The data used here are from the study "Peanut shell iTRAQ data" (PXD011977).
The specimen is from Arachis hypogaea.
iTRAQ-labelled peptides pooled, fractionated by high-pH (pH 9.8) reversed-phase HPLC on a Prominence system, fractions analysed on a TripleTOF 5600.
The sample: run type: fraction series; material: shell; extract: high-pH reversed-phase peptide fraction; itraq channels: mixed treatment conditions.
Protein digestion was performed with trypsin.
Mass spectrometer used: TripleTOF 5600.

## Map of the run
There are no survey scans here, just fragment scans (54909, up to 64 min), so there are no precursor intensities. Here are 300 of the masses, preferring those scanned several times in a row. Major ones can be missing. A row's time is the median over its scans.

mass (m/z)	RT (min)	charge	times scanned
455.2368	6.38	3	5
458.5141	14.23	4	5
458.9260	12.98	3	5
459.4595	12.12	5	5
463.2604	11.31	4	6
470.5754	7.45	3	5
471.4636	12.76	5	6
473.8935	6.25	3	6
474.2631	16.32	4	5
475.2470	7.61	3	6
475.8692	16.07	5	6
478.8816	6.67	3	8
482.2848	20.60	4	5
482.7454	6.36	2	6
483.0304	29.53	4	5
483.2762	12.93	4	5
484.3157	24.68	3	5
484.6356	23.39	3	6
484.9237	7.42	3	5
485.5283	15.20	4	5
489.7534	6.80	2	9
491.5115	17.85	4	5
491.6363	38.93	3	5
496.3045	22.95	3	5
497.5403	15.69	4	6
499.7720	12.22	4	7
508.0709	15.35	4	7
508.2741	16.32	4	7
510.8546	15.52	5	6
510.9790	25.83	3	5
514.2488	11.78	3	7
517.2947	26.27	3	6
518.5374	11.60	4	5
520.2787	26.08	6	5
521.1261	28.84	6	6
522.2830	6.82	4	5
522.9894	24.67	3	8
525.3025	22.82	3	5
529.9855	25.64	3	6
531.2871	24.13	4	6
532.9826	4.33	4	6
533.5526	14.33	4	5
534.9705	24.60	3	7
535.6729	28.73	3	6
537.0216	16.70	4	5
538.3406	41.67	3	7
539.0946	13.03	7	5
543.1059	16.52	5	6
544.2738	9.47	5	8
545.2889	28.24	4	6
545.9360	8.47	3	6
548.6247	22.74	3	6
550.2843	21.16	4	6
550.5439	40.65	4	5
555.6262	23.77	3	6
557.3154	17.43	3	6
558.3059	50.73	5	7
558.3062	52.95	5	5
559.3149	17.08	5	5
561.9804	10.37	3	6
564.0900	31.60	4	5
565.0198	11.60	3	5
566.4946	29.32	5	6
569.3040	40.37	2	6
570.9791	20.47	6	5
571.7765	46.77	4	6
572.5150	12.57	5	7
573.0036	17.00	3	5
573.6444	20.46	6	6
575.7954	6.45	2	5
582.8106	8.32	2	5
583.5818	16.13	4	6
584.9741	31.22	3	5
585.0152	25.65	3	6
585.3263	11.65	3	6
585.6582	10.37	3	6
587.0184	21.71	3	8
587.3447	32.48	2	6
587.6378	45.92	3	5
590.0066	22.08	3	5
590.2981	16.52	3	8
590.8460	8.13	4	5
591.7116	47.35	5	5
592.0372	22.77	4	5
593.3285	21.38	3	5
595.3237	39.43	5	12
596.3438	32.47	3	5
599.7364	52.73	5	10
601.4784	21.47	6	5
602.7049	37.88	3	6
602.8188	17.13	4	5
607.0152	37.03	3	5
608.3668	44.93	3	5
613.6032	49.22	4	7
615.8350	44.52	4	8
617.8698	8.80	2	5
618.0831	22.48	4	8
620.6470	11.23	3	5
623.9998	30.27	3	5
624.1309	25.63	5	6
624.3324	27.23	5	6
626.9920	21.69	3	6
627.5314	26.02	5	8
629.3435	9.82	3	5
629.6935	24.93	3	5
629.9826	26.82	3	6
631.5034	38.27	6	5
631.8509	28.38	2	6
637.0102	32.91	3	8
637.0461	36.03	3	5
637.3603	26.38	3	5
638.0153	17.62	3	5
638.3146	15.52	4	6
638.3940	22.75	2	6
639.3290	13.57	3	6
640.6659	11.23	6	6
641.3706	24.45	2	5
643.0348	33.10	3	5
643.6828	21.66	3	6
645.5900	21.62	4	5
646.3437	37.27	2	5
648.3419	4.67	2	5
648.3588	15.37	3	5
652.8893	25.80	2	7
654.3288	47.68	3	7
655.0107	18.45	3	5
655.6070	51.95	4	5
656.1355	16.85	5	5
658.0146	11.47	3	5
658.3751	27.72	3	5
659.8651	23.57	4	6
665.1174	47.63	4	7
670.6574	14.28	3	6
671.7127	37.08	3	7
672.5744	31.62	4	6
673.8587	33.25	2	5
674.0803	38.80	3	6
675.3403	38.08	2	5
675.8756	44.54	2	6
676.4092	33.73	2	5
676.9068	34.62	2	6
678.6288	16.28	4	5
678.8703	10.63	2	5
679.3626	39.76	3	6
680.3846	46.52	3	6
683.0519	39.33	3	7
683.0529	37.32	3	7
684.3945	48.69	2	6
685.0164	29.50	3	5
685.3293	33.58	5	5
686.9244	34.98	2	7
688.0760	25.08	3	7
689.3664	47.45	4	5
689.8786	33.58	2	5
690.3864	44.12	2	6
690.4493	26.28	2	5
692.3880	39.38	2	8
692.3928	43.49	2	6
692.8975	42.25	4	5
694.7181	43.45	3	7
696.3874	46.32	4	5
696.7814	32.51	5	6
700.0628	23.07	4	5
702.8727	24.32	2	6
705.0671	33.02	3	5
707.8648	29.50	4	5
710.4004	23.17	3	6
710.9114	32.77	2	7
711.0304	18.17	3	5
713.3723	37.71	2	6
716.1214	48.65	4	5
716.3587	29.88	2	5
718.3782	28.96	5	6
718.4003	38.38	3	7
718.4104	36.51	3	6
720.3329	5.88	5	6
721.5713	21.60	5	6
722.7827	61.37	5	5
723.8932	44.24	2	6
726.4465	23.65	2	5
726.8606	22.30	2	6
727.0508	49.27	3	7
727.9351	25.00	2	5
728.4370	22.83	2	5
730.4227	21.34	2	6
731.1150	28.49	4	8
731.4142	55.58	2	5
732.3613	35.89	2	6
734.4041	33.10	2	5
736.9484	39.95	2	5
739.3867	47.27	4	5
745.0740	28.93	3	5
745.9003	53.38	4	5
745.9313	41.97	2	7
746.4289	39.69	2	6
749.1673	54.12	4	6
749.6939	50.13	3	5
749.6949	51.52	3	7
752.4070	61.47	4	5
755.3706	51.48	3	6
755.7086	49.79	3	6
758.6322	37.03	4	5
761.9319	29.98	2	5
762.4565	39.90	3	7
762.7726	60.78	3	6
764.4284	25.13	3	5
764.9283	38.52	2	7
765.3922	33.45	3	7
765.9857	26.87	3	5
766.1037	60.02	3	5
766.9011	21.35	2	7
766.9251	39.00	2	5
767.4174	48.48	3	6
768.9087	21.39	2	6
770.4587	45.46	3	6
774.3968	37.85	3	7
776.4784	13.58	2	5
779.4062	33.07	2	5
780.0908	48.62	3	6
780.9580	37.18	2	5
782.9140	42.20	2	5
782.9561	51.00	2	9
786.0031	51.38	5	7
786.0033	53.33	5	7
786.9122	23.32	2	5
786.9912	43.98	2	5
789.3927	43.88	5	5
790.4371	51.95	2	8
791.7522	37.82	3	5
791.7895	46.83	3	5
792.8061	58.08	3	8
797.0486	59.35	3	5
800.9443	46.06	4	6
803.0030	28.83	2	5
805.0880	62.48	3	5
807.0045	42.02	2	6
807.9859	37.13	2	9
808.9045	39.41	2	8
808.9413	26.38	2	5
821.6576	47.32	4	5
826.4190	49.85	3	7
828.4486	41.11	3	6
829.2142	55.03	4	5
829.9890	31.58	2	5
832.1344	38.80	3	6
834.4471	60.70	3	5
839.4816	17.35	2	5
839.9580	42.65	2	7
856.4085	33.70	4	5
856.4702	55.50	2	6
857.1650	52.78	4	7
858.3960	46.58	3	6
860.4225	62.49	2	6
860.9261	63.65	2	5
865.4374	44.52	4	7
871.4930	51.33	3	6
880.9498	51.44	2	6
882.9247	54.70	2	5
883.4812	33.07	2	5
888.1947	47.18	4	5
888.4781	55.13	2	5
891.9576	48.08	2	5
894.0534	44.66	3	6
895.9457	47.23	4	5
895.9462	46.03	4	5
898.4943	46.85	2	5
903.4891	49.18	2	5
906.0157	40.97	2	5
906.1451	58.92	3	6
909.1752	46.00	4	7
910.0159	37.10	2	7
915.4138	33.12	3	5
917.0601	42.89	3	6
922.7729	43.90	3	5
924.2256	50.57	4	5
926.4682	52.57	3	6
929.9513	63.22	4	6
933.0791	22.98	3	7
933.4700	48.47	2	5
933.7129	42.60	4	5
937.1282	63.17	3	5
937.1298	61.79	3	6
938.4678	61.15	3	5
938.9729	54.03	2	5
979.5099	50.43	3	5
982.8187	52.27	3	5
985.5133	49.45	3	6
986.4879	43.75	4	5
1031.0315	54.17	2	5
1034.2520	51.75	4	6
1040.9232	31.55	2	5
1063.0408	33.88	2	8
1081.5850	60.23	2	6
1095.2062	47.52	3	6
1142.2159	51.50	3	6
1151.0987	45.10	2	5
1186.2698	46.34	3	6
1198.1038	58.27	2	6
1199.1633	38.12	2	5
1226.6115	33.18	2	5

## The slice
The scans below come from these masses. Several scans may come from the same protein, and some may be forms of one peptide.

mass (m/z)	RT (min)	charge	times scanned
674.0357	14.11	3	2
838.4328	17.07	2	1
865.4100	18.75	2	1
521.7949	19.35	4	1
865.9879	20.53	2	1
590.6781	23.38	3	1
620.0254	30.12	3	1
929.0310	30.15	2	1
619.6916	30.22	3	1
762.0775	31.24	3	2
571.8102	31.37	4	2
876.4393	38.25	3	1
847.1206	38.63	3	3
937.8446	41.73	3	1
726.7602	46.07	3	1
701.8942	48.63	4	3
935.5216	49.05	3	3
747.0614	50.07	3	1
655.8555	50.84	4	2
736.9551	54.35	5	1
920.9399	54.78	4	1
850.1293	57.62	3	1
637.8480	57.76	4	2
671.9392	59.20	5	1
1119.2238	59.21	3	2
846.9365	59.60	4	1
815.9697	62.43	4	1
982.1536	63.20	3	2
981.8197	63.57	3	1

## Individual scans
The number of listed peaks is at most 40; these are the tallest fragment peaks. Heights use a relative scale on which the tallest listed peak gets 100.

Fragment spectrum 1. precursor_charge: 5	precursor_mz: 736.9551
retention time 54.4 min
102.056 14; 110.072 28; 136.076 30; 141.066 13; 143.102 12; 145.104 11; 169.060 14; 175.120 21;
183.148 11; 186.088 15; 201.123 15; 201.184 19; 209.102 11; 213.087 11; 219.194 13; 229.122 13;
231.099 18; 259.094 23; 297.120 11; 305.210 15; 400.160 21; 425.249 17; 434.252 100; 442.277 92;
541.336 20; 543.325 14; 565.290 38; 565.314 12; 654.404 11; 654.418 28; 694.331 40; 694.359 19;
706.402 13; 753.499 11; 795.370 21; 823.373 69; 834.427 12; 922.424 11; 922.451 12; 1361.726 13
Peak annotations: y1 +R (175.120) | y4 +PLG (442.277) | y5 +T (543.325) | b1 +(+304.21)-E (434.252) | b2 +M (565.290) | b3 +E (694.331) | b4 +E (823.373) | b5 +V (922.451) | y4-NH3 (425.249) | int. GQ (186.088) | int. HA (209.102) | int. FDH (400.160) | immonium E (102.056) | immonium H (110.072) | immonium Y (136.076) | tag ion (305.210)
Best candidate: (+304.21)-EMEEVEGQTEEVIFDHLHATAFQYTPLGR
P(correct): 90%
From: mitochondrial processing peptidase (Ahy_A07g036377, A0A445CG04)

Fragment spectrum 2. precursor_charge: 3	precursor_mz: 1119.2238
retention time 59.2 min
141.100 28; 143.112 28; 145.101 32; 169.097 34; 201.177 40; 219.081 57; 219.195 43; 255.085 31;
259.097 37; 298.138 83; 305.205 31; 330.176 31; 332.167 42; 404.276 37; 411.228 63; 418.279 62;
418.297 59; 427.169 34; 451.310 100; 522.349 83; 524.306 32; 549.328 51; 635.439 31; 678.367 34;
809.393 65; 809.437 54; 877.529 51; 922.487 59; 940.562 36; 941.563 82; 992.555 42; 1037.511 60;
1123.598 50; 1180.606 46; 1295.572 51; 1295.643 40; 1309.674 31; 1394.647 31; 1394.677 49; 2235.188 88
Peak annotations: y1 +K(+304.21) (451.310) | y2 +A (522.349) | y3 +I (635.439) | y5 +NQ (877.529) | y6 +D (992.555) | y7 +M (1123.598) | y9 +AD (1309.674) | b1 +(+304.21)-I (418.297) | b2 +M (549.328) | b3 +E (678.367) | b5 +MI (922.487) | b6 +D (1037.511) | b9 +SGN (1295.643) | b10 +V (1394.677) | int. EPA (298.138)
Best candidate: (+304.21)-IMEMIDSGNVEPAELLADMDNQIAK(+304.21)
P(correct): 99%
From: 65-kDa microtubule-associated protein (Ahy_B07g088720, A0A444YF82)

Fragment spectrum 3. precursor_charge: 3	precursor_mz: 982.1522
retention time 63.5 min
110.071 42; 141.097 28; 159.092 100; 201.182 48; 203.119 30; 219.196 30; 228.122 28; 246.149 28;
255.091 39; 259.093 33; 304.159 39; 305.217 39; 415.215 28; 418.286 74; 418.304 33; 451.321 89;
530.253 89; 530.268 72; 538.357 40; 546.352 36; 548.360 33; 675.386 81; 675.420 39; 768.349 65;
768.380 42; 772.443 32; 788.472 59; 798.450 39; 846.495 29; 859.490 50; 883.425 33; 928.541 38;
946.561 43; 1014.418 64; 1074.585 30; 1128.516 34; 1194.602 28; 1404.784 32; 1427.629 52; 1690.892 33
Peak annotations: y2 +ER (304.159) | y4 +PE (530.253) | y6 +TH (768.349) | y8 +MD (1014.418) | y11 +WNL (1427.629) | b1 +(+304.21)-L (418.286) | b2 +Q (546.352) | b3 +E (675.386) | b4 +L (788.472) | b6 +AS (946.561) | b7 +Q (1074.585) | b6-H2O (928.541) | immonium H (110.071) | immonium W (159.092)
Best candidate: (+304.21)-LQELASQLTDLWNLMDTHPEER isolated at M+1
P(correct): 85%
From: 65-kDa microtubule-associated protein (Ahy_B07g088720, A0A444YF82)

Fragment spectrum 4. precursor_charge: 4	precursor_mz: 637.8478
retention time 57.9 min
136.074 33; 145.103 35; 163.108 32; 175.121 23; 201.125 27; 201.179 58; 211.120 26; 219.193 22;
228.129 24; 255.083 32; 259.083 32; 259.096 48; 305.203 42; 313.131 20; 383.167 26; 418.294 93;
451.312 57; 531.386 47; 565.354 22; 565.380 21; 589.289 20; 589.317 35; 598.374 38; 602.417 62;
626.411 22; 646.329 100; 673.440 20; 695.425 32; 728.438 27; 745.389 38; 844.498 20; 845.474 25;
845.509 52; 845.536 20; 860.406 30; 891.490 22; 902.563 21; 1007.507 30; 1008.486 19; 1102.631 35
Peak annotations: y1 +R (175.121) | y8 (646.329) | y9 +V (745.389) | y10 +D (860.406) | y11 +F (1007.507) | b1 +(+304.21)-L (418.294) | b2 +L (531.386) | b3 +A (602.417) | b6 +AGD (845.509) | b9 +LSG (1102.631)
Best candidate: (+304.21)-LLAAGDLSGLVQVFDVGGGSAAAR
P(correct): 90%
From: U3 small nucleolar RNA-associated protein 15 C-terminal domain-containing protein (Ahy_A02g005123, A0A445E629)

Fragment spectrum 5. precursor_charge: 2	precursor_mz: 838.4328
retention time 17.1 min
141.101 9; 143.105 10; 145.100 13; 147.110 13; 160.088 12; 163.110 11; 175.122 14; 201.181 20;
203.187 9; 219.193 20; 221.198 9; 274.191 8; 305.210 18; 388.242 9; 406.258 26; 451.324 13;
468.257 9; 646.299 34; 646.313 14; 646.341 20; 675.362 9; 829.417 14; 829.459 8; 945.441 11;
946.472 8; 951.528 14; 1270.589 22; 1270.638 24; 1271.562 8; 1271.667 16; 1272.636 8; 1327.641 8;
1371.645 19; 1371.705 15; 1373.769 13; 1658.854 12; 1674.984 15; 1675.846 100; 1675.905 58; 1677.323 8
Peak annotations: y2 +VR (274.191) | y5 +NEE (646.313) | y11 (1270.638) | b1 +(+304.21)-T (406.258) | tag ion (305.210)
Best candidate: (+304.21)-TPLDLAN(+0.98)NEEVR
P(correct): 55%
From: Uncharacterized protein (Ahy_A01g000485, A0A445EKM8), if the peptide is right

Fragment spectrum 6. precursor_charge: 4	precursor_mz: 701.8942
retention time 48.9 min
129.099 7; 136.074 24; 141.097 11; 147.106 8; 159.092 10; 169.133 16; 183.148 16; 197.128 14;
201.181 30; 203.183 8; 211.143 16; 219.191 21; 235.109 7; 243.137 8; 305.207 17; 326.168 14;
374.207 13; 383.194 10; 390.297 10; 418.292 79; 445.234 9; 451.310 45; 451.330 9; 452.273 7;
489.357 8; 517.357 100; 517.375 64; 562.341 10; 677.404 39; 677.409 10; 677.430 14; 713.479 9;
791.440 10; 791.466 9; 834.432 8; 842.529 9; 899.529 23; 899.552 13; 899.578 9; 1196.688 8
Peak annotations: y1 +K(+304.21) (451.310) | y3 +PE (677.409) | y4 +N (791.466) | b1 +(+304.21)-L (418.292) | b2 +V (517.357) | b4 +PV (713.479) | b5 +E (842.529) | b6 +G (899.552) | y2-H2O (562.341) | b9-H2O (1196.688) | a1 (390.297) | a2 (489.357) | int. VP-CO (169.133) | int. PL-CO (183.148) | int. VP (197.128) | int. PL (211.143) | int. PVE (326.168) | int. PLY (374.207) | immonium Y (136.074)
Best candidate: (+304.21)-LVPVEGVESPLYALEINPEK(+304.21)
P(correct): 90%
From: ArsA/GET3 Anion-transporting ATPase-like domain-containing protein (Ahy_A03g016915, A0A445E4P9)

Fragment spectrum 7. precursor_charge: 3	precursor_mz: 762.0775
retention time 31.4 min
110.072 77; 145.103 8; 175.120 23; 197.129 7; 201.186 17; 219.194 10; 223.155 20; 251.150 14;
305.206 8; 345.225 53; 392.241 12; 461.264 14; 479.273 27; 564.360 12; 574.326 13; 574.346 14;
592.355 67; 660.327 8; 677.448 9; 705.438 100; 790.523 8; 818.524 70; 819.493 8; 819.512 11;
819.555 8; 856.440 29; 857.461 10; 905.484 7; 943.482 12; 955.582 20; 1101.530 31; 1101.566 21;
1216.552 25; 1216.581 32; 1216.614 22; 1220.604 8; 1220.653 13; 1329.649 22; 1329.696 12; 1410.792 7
Peak annotations: y1 +R (175.120) | y3 +IG (345.225) | y6 +AED (660.327) | y8 +PV (856.440) | y9 +S (943.482) | y11 +GT (1101.566) | y12 +D (1216.581) | y13 +I (1329.649) | b1 +(+304.21)-S (392.241) | b2 +S (479.273) | b3 +L (592.355) | b4 +L (705.438) | b5 +L (818.524) | b6 +H (955.582) | b2-H2O (461.264) | b3-H2O (574.346) | b11-H2O (1410.792) | a3 (564.360) | a4 (677.448) | a5 (790.523) | int. PV (197.129) | int. LH-CO (223.155) | int. LH (251.150) | immonium H (110.072)
Best candidate: (+304.21)-SSLLLHIDGTSPVAEDIGR
P(correct): 99%
From: mitochondrial processing peptidase (Ahy_A07g036377, A0A445CG04)

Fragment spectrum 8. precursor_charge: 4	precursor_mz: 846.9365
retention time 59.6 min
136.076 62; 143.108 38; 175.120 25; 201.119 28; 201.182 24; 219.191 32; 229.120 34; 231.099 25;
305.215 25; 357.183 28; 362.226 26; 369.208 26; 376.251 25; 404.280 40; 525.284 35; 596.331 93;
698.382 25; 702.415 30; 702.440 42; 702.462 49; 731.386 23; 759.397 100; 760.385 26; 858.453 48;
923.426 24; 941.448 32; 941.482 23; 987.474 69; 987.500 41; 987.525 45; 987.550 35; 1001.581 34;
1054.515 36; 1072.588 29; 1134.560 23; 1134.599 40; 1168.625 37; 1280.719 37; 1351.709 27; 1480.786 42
Peak annotations: y1 +R (175.120) | y8 (941.448) | y9 +L (1054.515) | y11 +LL (1280.719) | y12 +A (1351.709) | y13 +E (1480.786) | b1 +(+304.21)-G (362.226) | b2 +Y (525.284) | b3 +A (596.331) | b4 +Y (759.397) | b5 +V (858.453) | b6 +E (987.500) | b7 +F (1134.560) | y8-H2O (923.426) | immonium Y (136.076)
Best candidate: (+304.21)-GYAYVEFIETEAVQEALLLNESELHGR
P(correct): 90%
From: RRM domain-containing protein (Ahy_B10g101233, A0A444WYX1)

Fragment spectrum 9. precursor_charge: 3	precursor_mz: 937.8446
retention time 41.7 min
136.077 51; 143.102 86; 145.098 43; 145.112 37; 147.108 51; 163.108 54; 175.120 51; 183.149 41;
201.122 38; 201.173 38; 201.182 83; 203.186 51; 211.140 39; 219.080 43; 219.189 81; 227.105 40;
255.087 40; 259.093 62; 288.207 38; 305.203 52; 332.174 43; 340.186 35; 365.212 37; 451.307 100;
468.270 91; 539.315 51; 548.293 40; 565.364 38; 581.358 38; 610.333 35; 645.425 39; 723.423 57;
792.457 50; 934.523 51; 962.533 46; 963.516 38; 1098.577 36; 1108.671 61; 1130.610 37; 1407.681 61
Peak annotations: b8 (1130.610) | y6-H2O (934.523)
Best candidate: (+304.21)-EGETLQPALTGVIVFTSTPDK(+304.21)
P(correct): 60%
From: Uncharacterized protein (Ahy_A10g048014, A0A445B415), if the peptide is right

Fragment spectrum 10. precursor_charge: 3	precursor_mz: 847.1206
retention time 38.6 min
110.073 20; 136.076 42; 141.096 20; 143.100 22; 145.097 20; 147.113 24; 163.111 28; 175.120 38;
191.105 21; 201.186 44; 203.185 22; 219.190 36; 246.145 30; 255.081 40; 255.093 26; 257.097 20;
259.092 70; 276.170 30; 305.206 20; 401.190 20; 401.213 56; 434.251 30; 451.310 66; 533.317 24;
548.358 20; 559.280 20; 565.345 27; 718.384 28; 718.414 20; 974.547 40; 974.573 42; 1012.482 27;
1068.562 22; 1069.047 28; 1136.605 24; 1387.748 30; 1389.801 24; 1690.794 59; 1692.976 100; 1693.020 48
Peak annotations: y1 +R (175.120) | y2 +T (276.170)
Best candidate: (+304.21)-AVVVFDDPAPPPPLGSLSEATR
P(correct): 60%
Other candidates: (+304.21)-EK(+304.21)RHPSQSGHDSPSIIR, 10%
More than one sequence is compatible with the scan.
From: Nuclear matrix constituent protein 1-like protein (Ahy_B05g076570, A0A444Z3J9), if the peptide is right

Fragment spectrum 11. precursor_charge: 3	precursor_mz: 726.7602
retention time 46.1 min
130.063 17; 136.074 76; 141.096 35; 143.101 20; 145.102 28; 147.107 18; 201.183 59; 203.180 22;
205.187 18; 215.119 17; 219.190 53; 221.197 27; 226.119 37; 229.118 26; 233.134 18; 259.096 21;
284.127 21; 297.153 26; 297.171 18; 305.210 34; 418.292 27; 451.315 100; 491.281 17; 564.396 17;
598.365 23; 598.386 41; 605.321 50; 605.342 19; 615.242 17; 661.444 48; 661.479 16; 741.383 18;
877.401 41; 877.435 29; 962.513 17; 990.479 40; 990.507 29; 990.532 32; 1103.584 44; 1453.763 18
Peak annotations: y1 +K(+304.21) (451.315) | y2 +L (564.396) | y3 +P (661.444) | b1 +(+304.21)-L (418.292) | b5 (877.435) | b6 +L (990.507) | b7 +L (1103.584) | tag ion (305.210)
Best candidate: (+304.21)-LNDDN(+0.98)LLLSTLPLK(+304.21)
P(correct): 70%
Other candidates: (+304.21)-LN(+0.98)DDNLLLSTLPLK(+304.21), 25%
Too few site-determining ions to place the modification firmly.
From: protein-serine/threonine phosphatase (Ahy_B03g062361, A0A444ZUD6)

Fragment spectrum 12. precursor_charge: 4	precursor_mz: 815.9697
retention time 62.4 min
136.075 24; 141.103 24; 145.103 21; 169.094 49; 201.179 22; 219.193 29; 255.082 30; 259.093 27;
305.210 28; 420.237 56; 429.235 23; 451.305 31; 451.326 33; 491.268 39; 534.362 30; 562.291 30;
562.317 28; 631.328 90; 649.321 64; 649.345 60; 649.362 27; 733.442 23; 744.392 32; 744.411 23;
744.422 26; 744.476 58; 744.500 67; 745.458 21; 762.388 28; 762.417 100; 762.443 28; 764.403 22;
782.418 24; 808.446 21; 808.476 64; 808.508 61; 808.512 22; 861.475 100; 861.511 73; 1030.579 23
Peak annotations: y1 +K(+304.21) (451.326) | y4 +PLM(+15.99) (808.476) | b1 +(+304.21)-D (420.237) | b2 +A (491.268) | b3 +A (562.317) | b4 +S (649.345) | b5 +I (762.417) | b6 +V (861.511) | y11-H2O++ (744.476) | b4-H2O (631.328) | b5-H2O (744.422) | int. IDSL (429.235) | tag ion (305.210)
Best candidate: (+304.21)-DAASIVPAIQGIDSLIILTSAVPLM(+15.99)K(+304.21)
P(correct): 85%
From: NAD(P)-binding domain-containing protein (Ahy_B02g060727, A0A445AJ72)

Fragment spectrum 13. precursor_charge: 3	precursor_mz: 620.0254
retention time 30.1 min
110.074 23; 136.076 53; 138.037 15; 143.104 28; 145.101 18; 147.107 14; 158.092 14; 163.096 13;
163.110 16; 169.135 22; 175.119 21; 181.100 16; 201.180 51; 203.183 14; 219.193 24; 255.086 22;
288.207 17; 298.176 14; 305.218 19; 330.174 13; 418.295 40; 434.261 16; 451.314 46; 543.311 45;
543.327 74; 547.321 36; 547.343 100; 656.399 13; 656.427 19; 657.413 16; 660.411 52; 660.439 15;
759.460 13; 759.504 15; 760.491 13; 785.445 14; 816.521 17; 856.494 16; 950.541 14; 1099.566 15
Peak annotations: y1 +R (175.119) | y5 (543.327) | y6 +L (656.399) | y7 +E (785.445) | y8 +A (856.494) | b1 +(+304.21)-I (418.295) | b2 +E (547.343) | b3 +I (660.411) | b4 +V (759.504) | b5 +G (816.521) | y1-NH3 (158.092) | y3-NH3 (330.174) | int. PVT (298.176)
Best candidate: (+304.21)-IEIVGANAELPVTAR isolated at M+1
P(correct): 90%
Other candidates: (+304.21)-IEIVGAN(+0.98)AELPVTAR, 5%
Either deamidation, or the instrument picked a heavier isotope.
From: RRM domain-containing protein (Ahy_A03g011316, A0A445DQD6)

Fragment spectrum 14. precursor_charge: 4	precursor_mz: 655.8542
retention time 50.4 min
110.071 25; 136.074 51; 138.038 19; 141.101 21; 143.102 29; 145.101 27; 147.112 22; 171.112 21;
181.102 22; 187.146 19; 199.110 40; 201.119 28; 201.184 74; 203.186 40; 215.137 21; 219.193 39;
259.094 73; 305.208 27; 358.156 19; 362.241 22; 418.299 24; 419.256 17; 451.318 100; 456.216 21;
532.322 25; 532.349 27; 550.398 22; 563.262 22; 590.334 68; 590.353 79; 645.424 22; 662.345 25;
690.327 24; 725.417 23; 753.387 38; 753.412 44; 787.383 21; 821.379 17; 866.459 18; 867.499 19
Peak annotations: none
Best candidate: no peptide assigned

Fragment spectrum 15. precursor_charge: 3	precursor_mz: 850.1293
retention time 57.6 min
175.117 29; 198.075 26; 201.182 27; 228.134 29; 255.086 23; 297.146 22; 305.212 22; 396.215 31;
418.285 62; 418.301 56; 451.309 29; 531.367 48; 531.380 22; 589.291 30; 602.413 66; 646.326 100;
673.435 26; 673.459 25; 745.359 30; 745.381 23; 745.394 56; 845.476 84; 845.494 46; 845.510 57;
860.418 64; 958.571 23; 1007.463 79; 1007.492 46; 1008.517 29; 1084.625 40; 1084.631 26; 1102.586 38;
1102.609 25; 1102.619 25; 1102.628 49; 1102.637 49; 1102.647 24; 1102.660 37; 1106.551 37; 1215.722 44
The same neutral mass as scan 4, at another charge and at about the same time. Recurring here: scan 4's b3, b6, b9, y1, y8, y9, y10 and y11.
Peak annotations: y1 +R (175.117) | y8 (646.326) | y9 +V (745.394) | y10 +D (860.418) | y11 +F (1007.492) | y12 +V (1106.551) | b1 +(+304.21)-L (418.301) | b2 +L (531.380) | b3 +A (602.413) | b4 +A (673.459) | b6 +GD (845.510) | b7 +L (958.571) | b9 +SG (1102.637) | b10 +L (1215.722) | b9-H2O (1084.631) | int. VQ (228.134) | tag ion (305.212)
Best candidate: (+304.21)-LLAAGDLSGLVQVFDVGGGSAAAR
P(correct): 99%
From: U3 small nucleolar RNA-associated protein 15 C-terminal domain-containing protein (Ahy_A02g005123, A0A445E629)

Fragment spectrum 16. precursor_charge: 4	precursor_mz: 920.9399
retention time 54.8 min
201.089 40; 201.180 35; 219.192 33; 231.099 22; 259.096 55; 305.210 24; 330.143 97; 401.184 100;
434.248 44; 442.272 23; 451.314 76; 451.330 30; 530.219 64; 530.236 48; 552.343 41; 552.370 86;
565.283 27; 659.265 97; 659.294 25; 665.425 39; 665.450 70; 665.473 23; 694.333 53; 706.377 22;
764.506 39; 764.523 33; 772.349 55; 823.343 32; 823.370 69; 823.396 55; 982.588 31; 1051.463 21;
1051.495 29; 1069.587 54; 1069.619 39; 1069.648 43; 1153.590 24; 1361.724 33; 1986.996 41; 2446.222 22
Same neutral mass as scan 1, in a different charge state and at about the same time. The peaks in common include that scan's b1, b2, b3, b4 and y4.
Peak annotations: y4 (442.272) | y6 +YT (706.377) | y10 (1153.590) | y17 (1986.996) | b1 +(+304.21)-E (434.248) | b2 +M (565.283) | b3 +E (694.333) | b4 +E (823.370) | b6 +VE (1051.495) | tag ion (305.210)
Best candidate: (+304.21)-EMEEVEGQTEEVIFDHLHATAFQYTPLGR
P(correct): 90%
From: mitochondrial processing peptidase (Ahy_A07g036377, A0A445CG04)

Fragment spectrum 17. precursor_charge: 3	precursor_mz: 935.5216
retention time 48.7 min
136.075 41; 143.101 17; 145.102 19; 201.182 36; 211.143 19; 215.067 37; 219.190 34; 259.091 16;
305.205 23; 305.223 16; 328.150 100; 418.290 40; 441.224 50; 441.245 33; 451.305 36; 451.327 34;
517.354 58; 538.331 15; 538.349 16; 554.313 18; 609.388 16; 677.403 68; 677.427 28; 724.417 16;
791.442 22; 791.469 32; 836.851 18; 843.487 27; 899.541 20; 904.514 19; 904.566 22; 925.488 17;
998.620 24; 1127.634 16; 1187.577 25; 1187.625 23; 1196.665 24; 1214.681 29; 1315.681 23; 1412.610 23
Same neutral mass as scan 6, at another charge and at about the same time. The peaks in common include scan 6's b1, b2, b6, y1, y3 and y4.
Peak annotations: y1 +K(+304.21) (451.305) | y3 +PE (677.403) | y4 +N (791.469) | y5 +I (904.514) | b1 +(+304.21)-L (418.290) | b2 +V (517.354) | b6 (899.541) | b7 +V (998.620) | b8 +E (1127.634) | b9 +S (1214.681) | b9-H2O (1196.665) | immonium Y (136.075)
Best candidate: (+304.21)-LVPVEGVESPLYALEINPEK(+304.21)
P(correct): 90%
From: ArsA/GET3 Anion-transporting ATPase-like domain-containing protein (Ahy_A03g016915, A0A445E4P9)

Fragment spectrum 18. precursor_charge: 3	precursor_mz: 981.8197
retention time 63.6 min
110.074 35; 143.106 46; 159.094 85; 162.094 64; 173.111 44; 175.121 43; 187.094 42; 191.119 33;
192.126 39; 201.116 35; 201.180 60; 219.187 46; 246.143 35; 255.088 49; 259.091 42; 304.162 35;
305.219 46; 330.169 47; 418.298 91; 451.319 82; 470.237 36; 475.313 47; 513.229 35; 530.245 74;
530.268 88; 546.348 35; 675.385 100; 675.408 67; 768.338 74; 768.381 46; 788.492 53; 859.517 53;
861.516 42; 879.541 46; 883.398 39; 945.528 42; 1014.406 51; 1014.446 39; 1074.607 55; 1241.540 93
Peak annotations: y1 +R (175.121) | y2 +E (304.162) | y7 (883.398) | y8 +M (1014.446) | y10 +NL (1241.540) | b1 +(+304.21)-L (418.298) | b2 +Q (546.348) | b3 +E (675.408) | b4 +L (788.492) | b5 +A (859.517) | b7 +SQ (1074.607) | y4-NH3 (513.229) | int. LTD (330.169) | immonium H (110.074) | immonium W (159.094)
Best candidate: (+304.21)-LQELASQLTDLWNLMDTHPEER
P(correct): 99%
From: 65-kDa microtubule-associated protein (Ahy_B07g088720, A0A444YF82)

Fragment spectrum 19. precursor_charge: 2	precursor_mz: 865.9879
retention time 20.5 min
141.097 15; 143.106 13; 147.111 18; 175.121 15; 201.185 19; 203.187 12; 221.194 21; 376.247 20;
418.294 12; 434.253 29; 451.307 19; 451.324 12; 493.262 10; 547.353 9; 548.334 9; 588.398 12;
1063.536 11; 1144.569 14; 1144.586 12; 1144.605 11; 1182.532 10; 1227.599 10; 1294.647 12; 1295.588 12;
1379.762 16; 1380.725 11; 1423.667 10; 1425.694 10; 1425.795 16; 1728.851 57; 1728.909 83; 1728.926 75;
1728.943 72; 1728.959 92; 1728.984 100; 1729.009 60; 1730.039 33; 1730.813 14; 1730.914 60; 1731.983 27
Peak annotations: none
Best candidate: unknown

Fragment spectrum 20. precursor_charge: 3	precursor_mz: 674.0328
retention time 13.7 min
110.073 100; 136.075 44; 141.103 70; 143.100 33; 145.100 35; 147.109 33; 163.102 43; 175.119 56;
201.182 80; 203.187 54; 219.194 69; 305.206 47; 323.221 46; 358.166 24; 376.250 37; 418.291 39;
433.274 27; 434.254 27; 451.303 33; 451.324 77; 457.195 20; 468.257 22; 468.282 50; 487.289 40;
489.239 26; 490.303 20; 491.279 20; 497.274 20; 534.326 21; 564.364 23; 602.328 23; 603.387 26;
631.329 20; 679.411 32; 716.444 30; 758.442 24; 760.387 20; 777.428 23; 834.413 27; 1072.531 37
Peak annotations: none
Best candidate: no reliable match

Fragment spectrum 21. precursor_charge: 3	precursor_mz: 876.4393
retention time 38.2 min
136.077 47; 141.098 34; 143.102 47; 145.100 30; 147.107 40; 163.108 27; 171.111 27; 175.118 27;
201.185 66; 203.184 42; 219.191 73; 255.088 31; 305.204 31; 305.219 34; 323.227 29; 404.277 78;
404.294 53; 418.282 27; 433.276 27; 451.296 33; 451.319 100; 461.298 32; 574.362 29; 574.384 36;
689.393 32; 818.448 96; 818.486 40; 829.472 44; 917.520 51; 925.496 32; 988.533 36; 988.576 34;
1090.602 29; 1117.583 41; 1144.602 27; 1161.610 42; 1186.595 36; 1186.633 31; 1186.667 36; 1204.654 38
Peak annotations: y1 +K(+304.21) (451.319) | y4 +TNY (829.472) | y6 +FN (1090.602) | y7 +A (1161.610) | b1 +(+304.21)-V (404.277) | b2 +G (461.298) | b3 +I (574.384) | b5 +N(+0.98)E (818.448) | b6 +V (917.520) | b7 +A (988.576) | b8 +E (1117.583) | b9 +S (1204.654) | y5-H2O (925.496) | y7-NH3 (1144.602) | b9-H2O (1186.633) | int. GI (171.111) | immonium Y (136.077)
Best candidate: (+304.21)-VGIN(+0.98)EVAESMMAFNTNYK(+304.21)
P(correct): 95%
From: mitochondrial processing peptidase (Ahy_A07g036377, A0A445CG04)

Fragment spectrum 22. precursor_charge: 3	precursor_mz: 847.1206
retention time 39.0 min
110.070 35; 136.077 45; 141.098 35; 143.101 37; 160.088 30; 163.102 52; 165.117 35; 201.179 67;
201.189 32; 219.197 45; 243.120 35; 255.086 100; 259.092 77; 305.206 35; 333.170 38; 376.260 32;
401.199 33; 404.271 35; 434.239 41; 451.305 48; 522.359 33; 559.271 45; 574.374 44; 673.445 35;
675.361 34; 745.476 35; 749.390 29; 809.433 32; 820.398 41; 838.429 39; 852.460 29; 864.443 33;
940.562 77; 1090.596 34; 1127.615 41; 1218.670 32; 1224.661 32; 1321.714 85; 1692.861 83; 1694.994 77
Peak annotations: y11 (1127.615) | y12 +P (1224.661) | y13 +P (1321.714) | b9 (1218.670)
Best candidate: (+304.21)-AVVVFDDPAPPPPLGSLSEATR
P(correct): 60%
From: Nuclear matrix constituent protein 1-like protein (Ahy_B05g076570, A0A444Z3J9), if the peptide is right

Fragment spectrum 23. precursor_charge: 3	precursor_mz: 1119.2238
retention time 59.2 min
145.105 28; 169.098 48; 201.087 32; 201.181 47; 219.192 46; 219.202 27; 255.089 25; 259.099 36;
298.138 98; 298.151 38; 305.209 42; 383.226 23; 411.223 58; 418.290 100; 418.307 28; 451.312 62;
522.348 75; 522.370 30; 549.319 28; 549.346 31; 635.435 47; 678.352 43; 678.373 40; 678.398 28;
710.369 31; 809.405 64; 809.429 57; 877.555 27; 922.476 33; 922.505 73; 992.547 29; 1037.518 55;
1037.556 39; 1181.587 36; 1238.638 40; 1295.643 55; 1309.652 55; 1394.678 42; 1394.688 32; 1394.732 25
The same precursor as scan 2 and at about the same time. Shared peaks include that scan's b6, b9, b10, y1, y2, y3, y6 and y9.
Peak annotations: y1 +K(+304.21) (451.312) | y2 +A (522.348) | y3 +I (635.435) | y5 +NQ (877.555) | y6 +D (992.547) | y8 +DM (1238.638) | y9 +A (1309.652) | b1 +(+304.21)-I (418.290) | b2 +M (549.346) | b3 +E (678.373) | b4 +M (809.429) | b5 +I (922.505) | b6 +D (1037.518) | b8 +SG (1181.587) | b9 +N (1295.643) | b10 +V (1394.688) | int. AE (201.087) | int. EPA (298.138) | int. PAEL (411.223) | tag ion (305.209)
Best candidate: (+304.21)-IMEMIDSGNVEPAELLADMDNQIAK(+304.21)
P(correct): 99%
From: 65-kDa microtubule-associated protein (Ahy_B07g088720, A0A444YF82)

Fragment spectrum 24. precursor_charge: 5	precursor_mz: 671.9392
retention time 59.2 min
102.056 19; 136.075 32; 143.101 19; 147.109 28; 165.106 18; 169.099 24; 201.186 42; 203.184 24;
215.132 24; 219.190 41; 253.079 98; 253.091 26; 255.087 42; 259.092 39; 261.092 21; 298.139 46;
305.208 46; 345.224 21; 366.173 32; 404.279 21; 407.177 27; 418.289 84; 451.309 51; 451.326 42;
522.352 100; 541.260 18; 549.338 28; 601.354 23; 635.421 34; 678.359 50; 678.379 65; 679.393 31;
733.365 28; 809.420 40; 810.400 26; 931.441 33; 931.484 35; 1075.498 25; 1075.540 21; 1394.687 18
The same neutral mass as scan 2, at another charge and at about the same time. The peaks in common include that scan's b1, b2, b3, b10 and y2.
Peak annotations: y1 +K(+304.21) (451.326) | y2 +A (522.352) | b1 +(+304.21)-I (418.289) | b2 +M (549.338) | b3 +E (678.379) | b4 +M (809.420) | b10 (1394.687) | int. EPA (298.139) | immonium E (102.056)
Best candidate: (+304.21)-IMEMIDSGNVEPAELLADMDNQIAK(+304.21)
P(correct): 90%
From: 65-kDa microtubule-associated protein (Ahy_B07g088720, A0A444YF82)

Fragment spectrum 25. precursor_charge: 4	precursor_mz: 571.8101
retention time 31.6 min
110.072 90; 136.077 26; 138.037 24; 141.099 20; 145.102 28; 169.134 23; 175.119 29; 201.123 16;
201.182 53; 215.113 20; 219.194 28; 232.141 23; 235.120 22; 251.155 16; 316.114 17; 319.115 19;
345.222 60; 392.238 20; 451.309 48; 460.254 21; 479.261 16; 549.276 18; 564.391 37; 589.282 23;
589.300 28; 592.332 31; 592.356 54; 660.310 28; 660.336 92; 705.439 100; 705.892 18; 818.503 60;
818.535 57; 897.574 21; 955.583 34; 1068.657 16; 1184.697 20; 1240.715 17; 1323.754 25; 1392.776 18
The same neutral mass as scan 7, in a different charge state and at about the same time. The peaks in common include scan 7's b1, b3, b4, b5, b6, y1, y3 and y6.
Peak annotations: y1 +R (175.119) | y2 +G (232.141) | y3 +I (345.222) | y4 +D (460.254) | y5 +E (589.300) | y6 +A (660.336) | b1 +(+304.21)-S (392.238) | b3 +SL (592.356) | b4 +L (705.439) | b5 +L (818.535) | b6 +H (955.583) | b7 +I (1068.657) | b9 +DG (1240.715) | y2-NH3 (215.113) | b10-H2O (1323.754) | b11-H2O++ (705.892) | int. SL (201.123) | int. AED (316.114) | int. LHID (479.261) | immonium H (110.072)
Best candidate: (+304.21)-SSLLLHIDGTSPVAEDIGR
P(correct): 99%
From: mitochondrial processing peptidase (Ahy_A07g036377, A0A445CG04)

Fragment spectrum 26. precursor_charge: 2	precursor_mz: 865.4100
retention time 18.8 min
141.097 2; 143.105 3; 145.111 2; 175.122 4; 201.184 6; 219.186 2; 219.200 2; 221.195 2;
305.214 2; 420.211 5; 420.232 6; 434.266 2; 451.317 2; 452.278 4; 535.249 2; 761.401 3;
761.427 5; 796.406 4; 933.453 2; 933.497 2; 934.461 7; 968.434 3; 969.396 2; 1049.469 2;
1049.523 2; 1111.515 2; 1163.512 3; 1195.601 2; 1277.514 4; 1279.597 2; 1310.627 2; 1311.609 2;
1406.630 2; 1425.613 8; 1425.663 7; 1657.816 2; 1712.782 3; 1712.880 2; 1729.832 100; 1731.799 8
Peak annotations: y1 +R (175.122) | y5 (535.249) | y7 +LI (761.427) | y9 +GD (933.453) | y11 +DD (1163.512) | b1 +(+304.21)-F (452.278) | b6 (968.434) | tag ion (305.214) | y9 M+1 (934.461)
Best candidate: (+304.21)-FNDDGDLIDSSAR isolated at M+1
P(correct): 70%
From: NAD(P)H dehydrogenase (quinone) (Ahy_B10g106271, A0A444XA92), if the peptide is right

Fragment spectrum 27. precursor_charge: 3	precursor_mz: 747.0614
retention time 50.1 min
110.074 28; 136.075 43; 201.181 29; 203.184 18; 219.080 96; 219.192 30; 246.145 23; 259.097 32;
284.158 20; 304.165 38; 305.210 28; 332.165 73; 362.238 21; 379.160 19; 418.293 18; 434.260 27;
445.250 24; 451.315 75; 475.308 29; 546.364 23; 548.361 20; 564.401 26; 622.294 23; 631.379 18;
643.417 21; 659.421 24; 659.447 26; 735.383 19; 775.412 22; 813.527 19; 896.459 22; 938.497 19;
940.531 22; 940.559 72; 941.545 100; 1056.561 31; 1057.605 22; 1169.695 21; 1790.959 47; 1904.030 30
Peak annotations: y2 +ER (304.165) | y5 +LLI (643.417) | y7 +GI (813.527) | b1 +(+304.21)-E (434.260) | immonium Y (136.075)
Best candidate: (+304.21)-ELLDYQDNMGILLIER
P(correct): 90%
From: Nuclear matrix constituent protein 1-like protein (Ahy_B05g076570, A0A444Z3J9)

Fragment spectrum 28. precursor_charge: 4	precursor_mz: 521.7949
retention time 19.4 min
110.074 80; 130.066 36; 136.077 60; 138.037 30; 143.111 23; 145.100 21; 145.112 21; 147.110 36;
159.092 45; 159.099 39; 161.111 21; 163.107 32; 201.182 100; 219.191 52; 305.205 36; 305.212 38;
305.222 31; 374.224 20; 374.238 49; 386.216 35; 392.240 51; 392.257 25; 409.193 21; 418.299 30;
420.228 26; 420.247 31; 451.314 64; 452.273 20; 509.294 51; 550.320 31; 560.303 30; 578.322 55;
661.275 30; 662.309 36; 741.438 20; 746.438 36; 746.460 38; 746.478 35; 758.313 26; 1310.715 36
Peak annotations: y1 +K(+304.21) (451.314) | y4 +PPT (746.478) | y10 (1310.715) | b1 +(+304.21)-S (392.240) | b2 +W (578.322) | b2-H2O (560.303) | a2 (550.320) | immonium H (110.074) | immonium W (159.092) | tag ion (305.212)
Best candidate: (+304.21)-SWPVGVDGVHPPTK(+304.21)
P(correct): 75%
From: 3,4-dihydroxy-2-butanone kinase (Ahy_B05g075600, A0A444Z1I5), if the peptide is right

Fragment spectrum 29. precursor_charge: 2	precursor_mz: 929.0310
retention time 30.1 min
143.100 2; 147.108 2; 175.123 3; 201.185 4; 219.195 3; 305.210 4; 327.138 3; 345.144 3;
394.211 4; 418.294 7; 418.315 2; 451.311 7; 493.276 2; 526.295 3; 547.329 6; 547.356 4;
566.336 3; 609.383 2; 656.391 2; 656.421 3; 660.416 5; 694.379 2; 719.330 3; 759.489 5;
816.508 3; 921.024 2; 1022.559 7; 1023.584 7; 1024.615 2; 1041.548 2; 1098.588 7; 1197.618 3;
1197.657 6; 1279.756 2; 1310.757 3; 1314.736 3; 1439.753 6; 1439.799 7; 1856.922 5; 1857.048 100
Peak annotations: y6 (656.421) | y10 (1041.548) | y11 +G (1098.588) | y12 +V (1197.657) | y13 +I (1310.757) | y14 +E (1439.799) | b1 +(+304.21)-I (418.294) | b2 +E (547.329) | b3 +I (660.416) | b4 +V (759.489) | b5 +G (816.508) | b10 (1314.736) | y5-NH3 (526.295) | tag ion (305.210)
Best candidate: (+304.21)-IEIVGANAELPVTAR
P(correct): 99%
From: RRM domain-containing protein (Ahy_A03g011316, A0A445DQD6)

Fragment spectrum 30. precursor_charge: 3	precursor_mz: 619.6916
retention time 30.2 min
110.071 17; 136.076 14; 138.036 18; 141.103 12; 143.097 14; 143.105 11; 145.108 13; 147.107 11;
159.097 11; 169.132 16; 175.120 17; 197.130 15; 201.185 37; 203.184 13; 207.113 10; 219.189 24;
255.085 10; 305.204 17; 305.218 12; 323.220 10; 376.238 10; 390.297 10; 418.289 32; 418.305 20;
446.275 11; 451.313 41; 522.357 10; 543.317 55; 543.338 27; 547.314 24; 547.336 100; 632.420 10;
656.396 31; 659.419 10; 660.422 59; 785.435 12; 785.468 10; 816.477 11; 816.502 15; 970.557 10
Same neutral mass as scan 29, in a different charge state and at about the same time. The peaks in common include scan 29's b1, b2, b3 and b5.
Peak annotations: y1 +R (175.120) | y4 +VTA (446.275) | y5 +P (543.317) | y6 +L (656.396) | y7 +E (785.435) | b1 +(+304.21)-I (418.289) | b2 +E (547.336) | b3 +I (660.422) | b5 +VG (816.502) | a1 (390.297) | a3 (632.420)
Best candidate: (+304.21)-IEIVGANAELPVTAR
P(correct): 99%
From: RRM domain-containing protein (Ahy_A03g011316, A0A445DQD6)

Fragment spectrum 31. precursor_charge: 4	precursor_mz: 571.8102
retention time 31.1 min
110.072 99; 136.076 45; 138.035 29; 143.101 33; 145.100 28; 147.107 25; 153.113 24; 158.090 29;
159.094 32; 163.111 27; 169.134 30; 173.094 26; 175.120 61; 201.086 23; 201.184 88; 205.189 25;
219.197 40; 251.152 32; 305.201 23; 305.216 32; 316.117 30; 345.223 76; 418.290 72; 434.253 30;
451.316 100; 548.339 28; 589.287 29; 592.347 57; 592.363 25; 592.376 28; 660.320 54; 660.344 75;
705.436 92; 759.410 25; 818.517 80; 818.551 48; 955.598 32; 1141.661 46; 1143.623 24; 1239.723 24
The same precursor as scan 25. The peaks in common include scan 25's b3, b4, b5, b6, y1, y3 and y5.
Peak annotations: y1 +R (175.120) | y3 +IG (345.223) | y5 +ED (589.287) | y6 +A (660.320) | y7 +V (759.410) | b3 +(+304.21)-SSL (592.363) | b4 +L (705.436) | b5 +L (818.517) | b6 +H (955.598) | b8++ +ID (592.347) | y1-NH3 (158.090) | immonium H (110.072)
Best candidate: (+304.21)-SSLLLHIDGTSPVAEDIGR
P(correct): 99%
From: mitochondrial processing peptidase (Ahy_A07g036377, A0A445CG04)

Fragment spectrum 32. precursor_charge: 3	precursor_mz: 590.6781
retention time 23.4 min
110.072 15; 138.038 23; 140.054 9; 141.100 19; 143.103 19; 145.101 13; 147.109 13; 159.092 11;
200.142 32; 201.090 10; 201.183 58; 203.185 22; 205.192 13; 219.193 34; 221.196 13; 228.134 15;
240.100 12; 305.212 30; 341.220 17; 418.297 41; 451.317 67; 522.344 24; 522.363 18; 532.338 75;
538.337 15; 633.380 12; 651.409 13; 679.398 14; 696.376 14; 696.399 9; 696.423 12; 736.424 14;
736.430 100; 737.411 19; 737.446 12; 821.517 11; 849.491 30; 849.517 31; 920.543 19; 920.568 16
Peak annotations: y1 +K(+304.21) (451.317) | y2 +A (522.363) | b1 +(+304.21)-L (418.297) | b2 +N (532.338) | b3 +F (679.398) | b4 +G (736.430) | b5 +L (849.517) | b6 +A (920.543) | y3-NH3 (633.380) | a3 (651.409) | a5 (821.517) | tag ion (305.212)
Best candidate: (+304.21)-LNFGLAAEQAK(+304.21)
P(correct): 99%
From: 3,4-dihydroxy-2-butanone kinase (Ahy_B05g075600, A0A444Z1I5)

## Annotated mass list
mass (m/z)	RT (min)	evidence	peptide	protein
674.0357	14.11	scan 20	not assigned	-
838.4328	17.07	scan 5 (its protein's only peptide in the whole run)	(+304.21)-TPLDLAN(+0.98)NEEVR (uncertain)	Uncharacterized protein (A0A445EKM8), if the peptide is right (rests on one peptide)
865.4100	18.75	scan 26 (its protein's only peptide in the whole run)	(+304.21)-FNDDGDLIDSSAR isolated at M+1 (uncertain)	NAD(P)H dehydrogenase (quinone) (A0A444XA92), if the peptide is right (rests on one peptide)
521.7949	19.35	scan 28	(+304.21)-SWPVGVDGVHPPTK(+304.21) (uncertain)	3,4-dihydroxy-2-butanone kinase (A0A444Z1I5), if the peptide is right
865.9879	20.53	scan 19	not assigned	-
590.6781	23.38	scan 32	(+304.21)-LNFGLAAEQAK(+304.21)	3,4-dihydroxy-2-butanone kinase (A0A444Z1I5)
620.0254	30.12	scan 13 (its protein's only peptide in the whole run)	(+304.21)-IEIVGANAELPVTAR isolated at M+1	RRM domain-containing protein (A0A445DQD6) (rests on one peptide)
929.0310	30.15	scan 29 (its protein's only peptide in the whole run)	(+304.21)-IEIVGANAELPVTAR	RRM domain-containing protein (A0A445DQD6) (rests on one peptide)
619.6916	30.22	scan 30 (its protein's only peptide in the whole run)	(+304.21)-IEIVGANAELPVTAR	RRM domain-containing protein (A0A445DQD6) (rests on one peptide)
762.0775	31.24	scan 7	(+304.21)-SSLLLHIDGTSPVAEDIGR	mitochondrial processing peptidase (A0A445CG04)
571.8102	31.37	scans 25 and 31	(+304.21)-SSLLLHIDGTSPVAEDIGR	mitochondrial processing peptidase (A0A445CG04)
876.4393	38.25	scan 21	(+304.21)-VGIN(+0.98)EVAESMMAFNTNYK(+304.21)	mitochondrial processing peptidase (A0A445CG04)
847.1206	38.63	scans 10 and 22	(+304.21)-AVVVFDDPAPPPPLGSLSEATR (uncertain)	Nuclear matrix constituent protein 1-like protein (A0A444Z3J9), if the peptide is right
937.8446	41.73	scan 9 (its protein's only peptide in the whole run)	(+304.21)-EGETLQPALTGVIVFTSTPDK(+304.21) (uncertain)	Uncharacterized protein (A0A445B415), if the peptide is right (rests on one peptide)
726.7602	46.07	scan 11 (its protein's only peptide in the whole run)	(+304.21)-LNDDN(+0.98)LLLSTLPLK(+304.21) (site uncertain)	protein-serine/threonine phosphatase (A0A444ZUD6) (rests on one peptide)
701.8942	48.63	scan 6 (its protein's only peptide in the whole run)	(+304.21)-LVPVEGVESPLYALEINPEK(+304.21)	ArsA/GET3 Anion-transporting ATPase-like domain-containing protein (A0A445E4P9) (rests on one peptide)
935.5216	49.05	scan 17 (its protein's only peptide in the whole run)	(+304.21)-LVPVEGVESPLYALEINPEK(+304.21)	ArsA/GET3 Anion-transporting ATPase-like domain-containing protein (A0A445E4P9) (rests on one peptide)
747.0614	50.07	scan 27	(+304.21)-ELLDYQDNMGILLIER	Nuclear matrix constituent protein 1-like protein (A0A444Z3J9)
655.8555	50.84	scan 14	not assigned	-
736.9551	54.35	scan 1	(+304.21)-EMEEVEGQTEEVIFDHLHATAFQYTPLGR	mitochondrial processing peptidase (A0A445CG04)
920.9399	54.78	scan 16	(+304.21)-EMEEVEGQTEEVIFDHLHATAFQYTPLGR	mitochondrial processing peptidase (A0A445CG04)
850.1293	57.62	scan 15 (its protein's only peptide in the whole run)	(+304.21)-LLAAGDLSGLVQVFDVGGGSAAAR	U3 small nucleolar RNA-associated protein 15 C-terminal domain-containing protein (A0A445E629) (rests on one peptide)
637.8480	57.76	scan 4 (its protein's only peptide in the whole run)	(+304.21)-LLAAGDLSGLVQVFDVGGGSAAAR	U3 small nucleolar RNA-associated protein 15 C-terminal domain-containing protein (A0A445E629) (rests on one peptide)
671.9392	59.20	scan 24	(+304.21)-IMEMIDSGNVEPAELLADMDNQIAK(+304.21)	65-kDa microtubule-associated protein (A0A444YF82)
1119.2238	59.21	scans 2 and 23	(+304.21)-IMEMIDSGNVEPAELLADMDNQIAK(+304.21)	65-kDa microtubule-associated protein (A0A444YF82)
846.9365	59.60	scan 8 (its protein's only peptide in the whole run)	(+304.21)-GYAYVEFIETEAVQEALLLNESELHGR	RRM domain-containing protein (A0A444WYX1) (rests on one peptide)
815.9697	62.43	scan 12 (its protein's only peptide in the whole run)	(+304.21)-DAASIVPAIQGIDSLIILTSAVPLM(+15.99)K(+304.21)	NAD(P)-binding domain-containing protein (A0A445AJ72) (rests on one peptide)
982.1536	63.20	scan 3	(+304.21)-LQELASQLTDLWNLMDTHPEER isolated at M+1	65-kDa microtubule-associated protein (A0A444YF82)
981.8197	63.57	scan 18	(+304.21)-LQELASQLTDLWNLMDTHPEER	65-kDa microtubule-associated protein (A0A444YF82)

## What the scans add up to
- Scans 1, 7, 16, 21, 25 and 31: 3 peptides of mitochondrial processing peptidase (Ahy_A07g036377, A0A445CG04). These scans cover residues 220-248, 382-399 and 447-465 of its 530 residues.
- Scans 2, 3, 18, 23 and 24: 2 peptides of 65-kDa microtubule-associated protein (Ahy_B07g088720, A0A444YF82). These scans cover residues 249-270 and 347-371 of its 582 residues.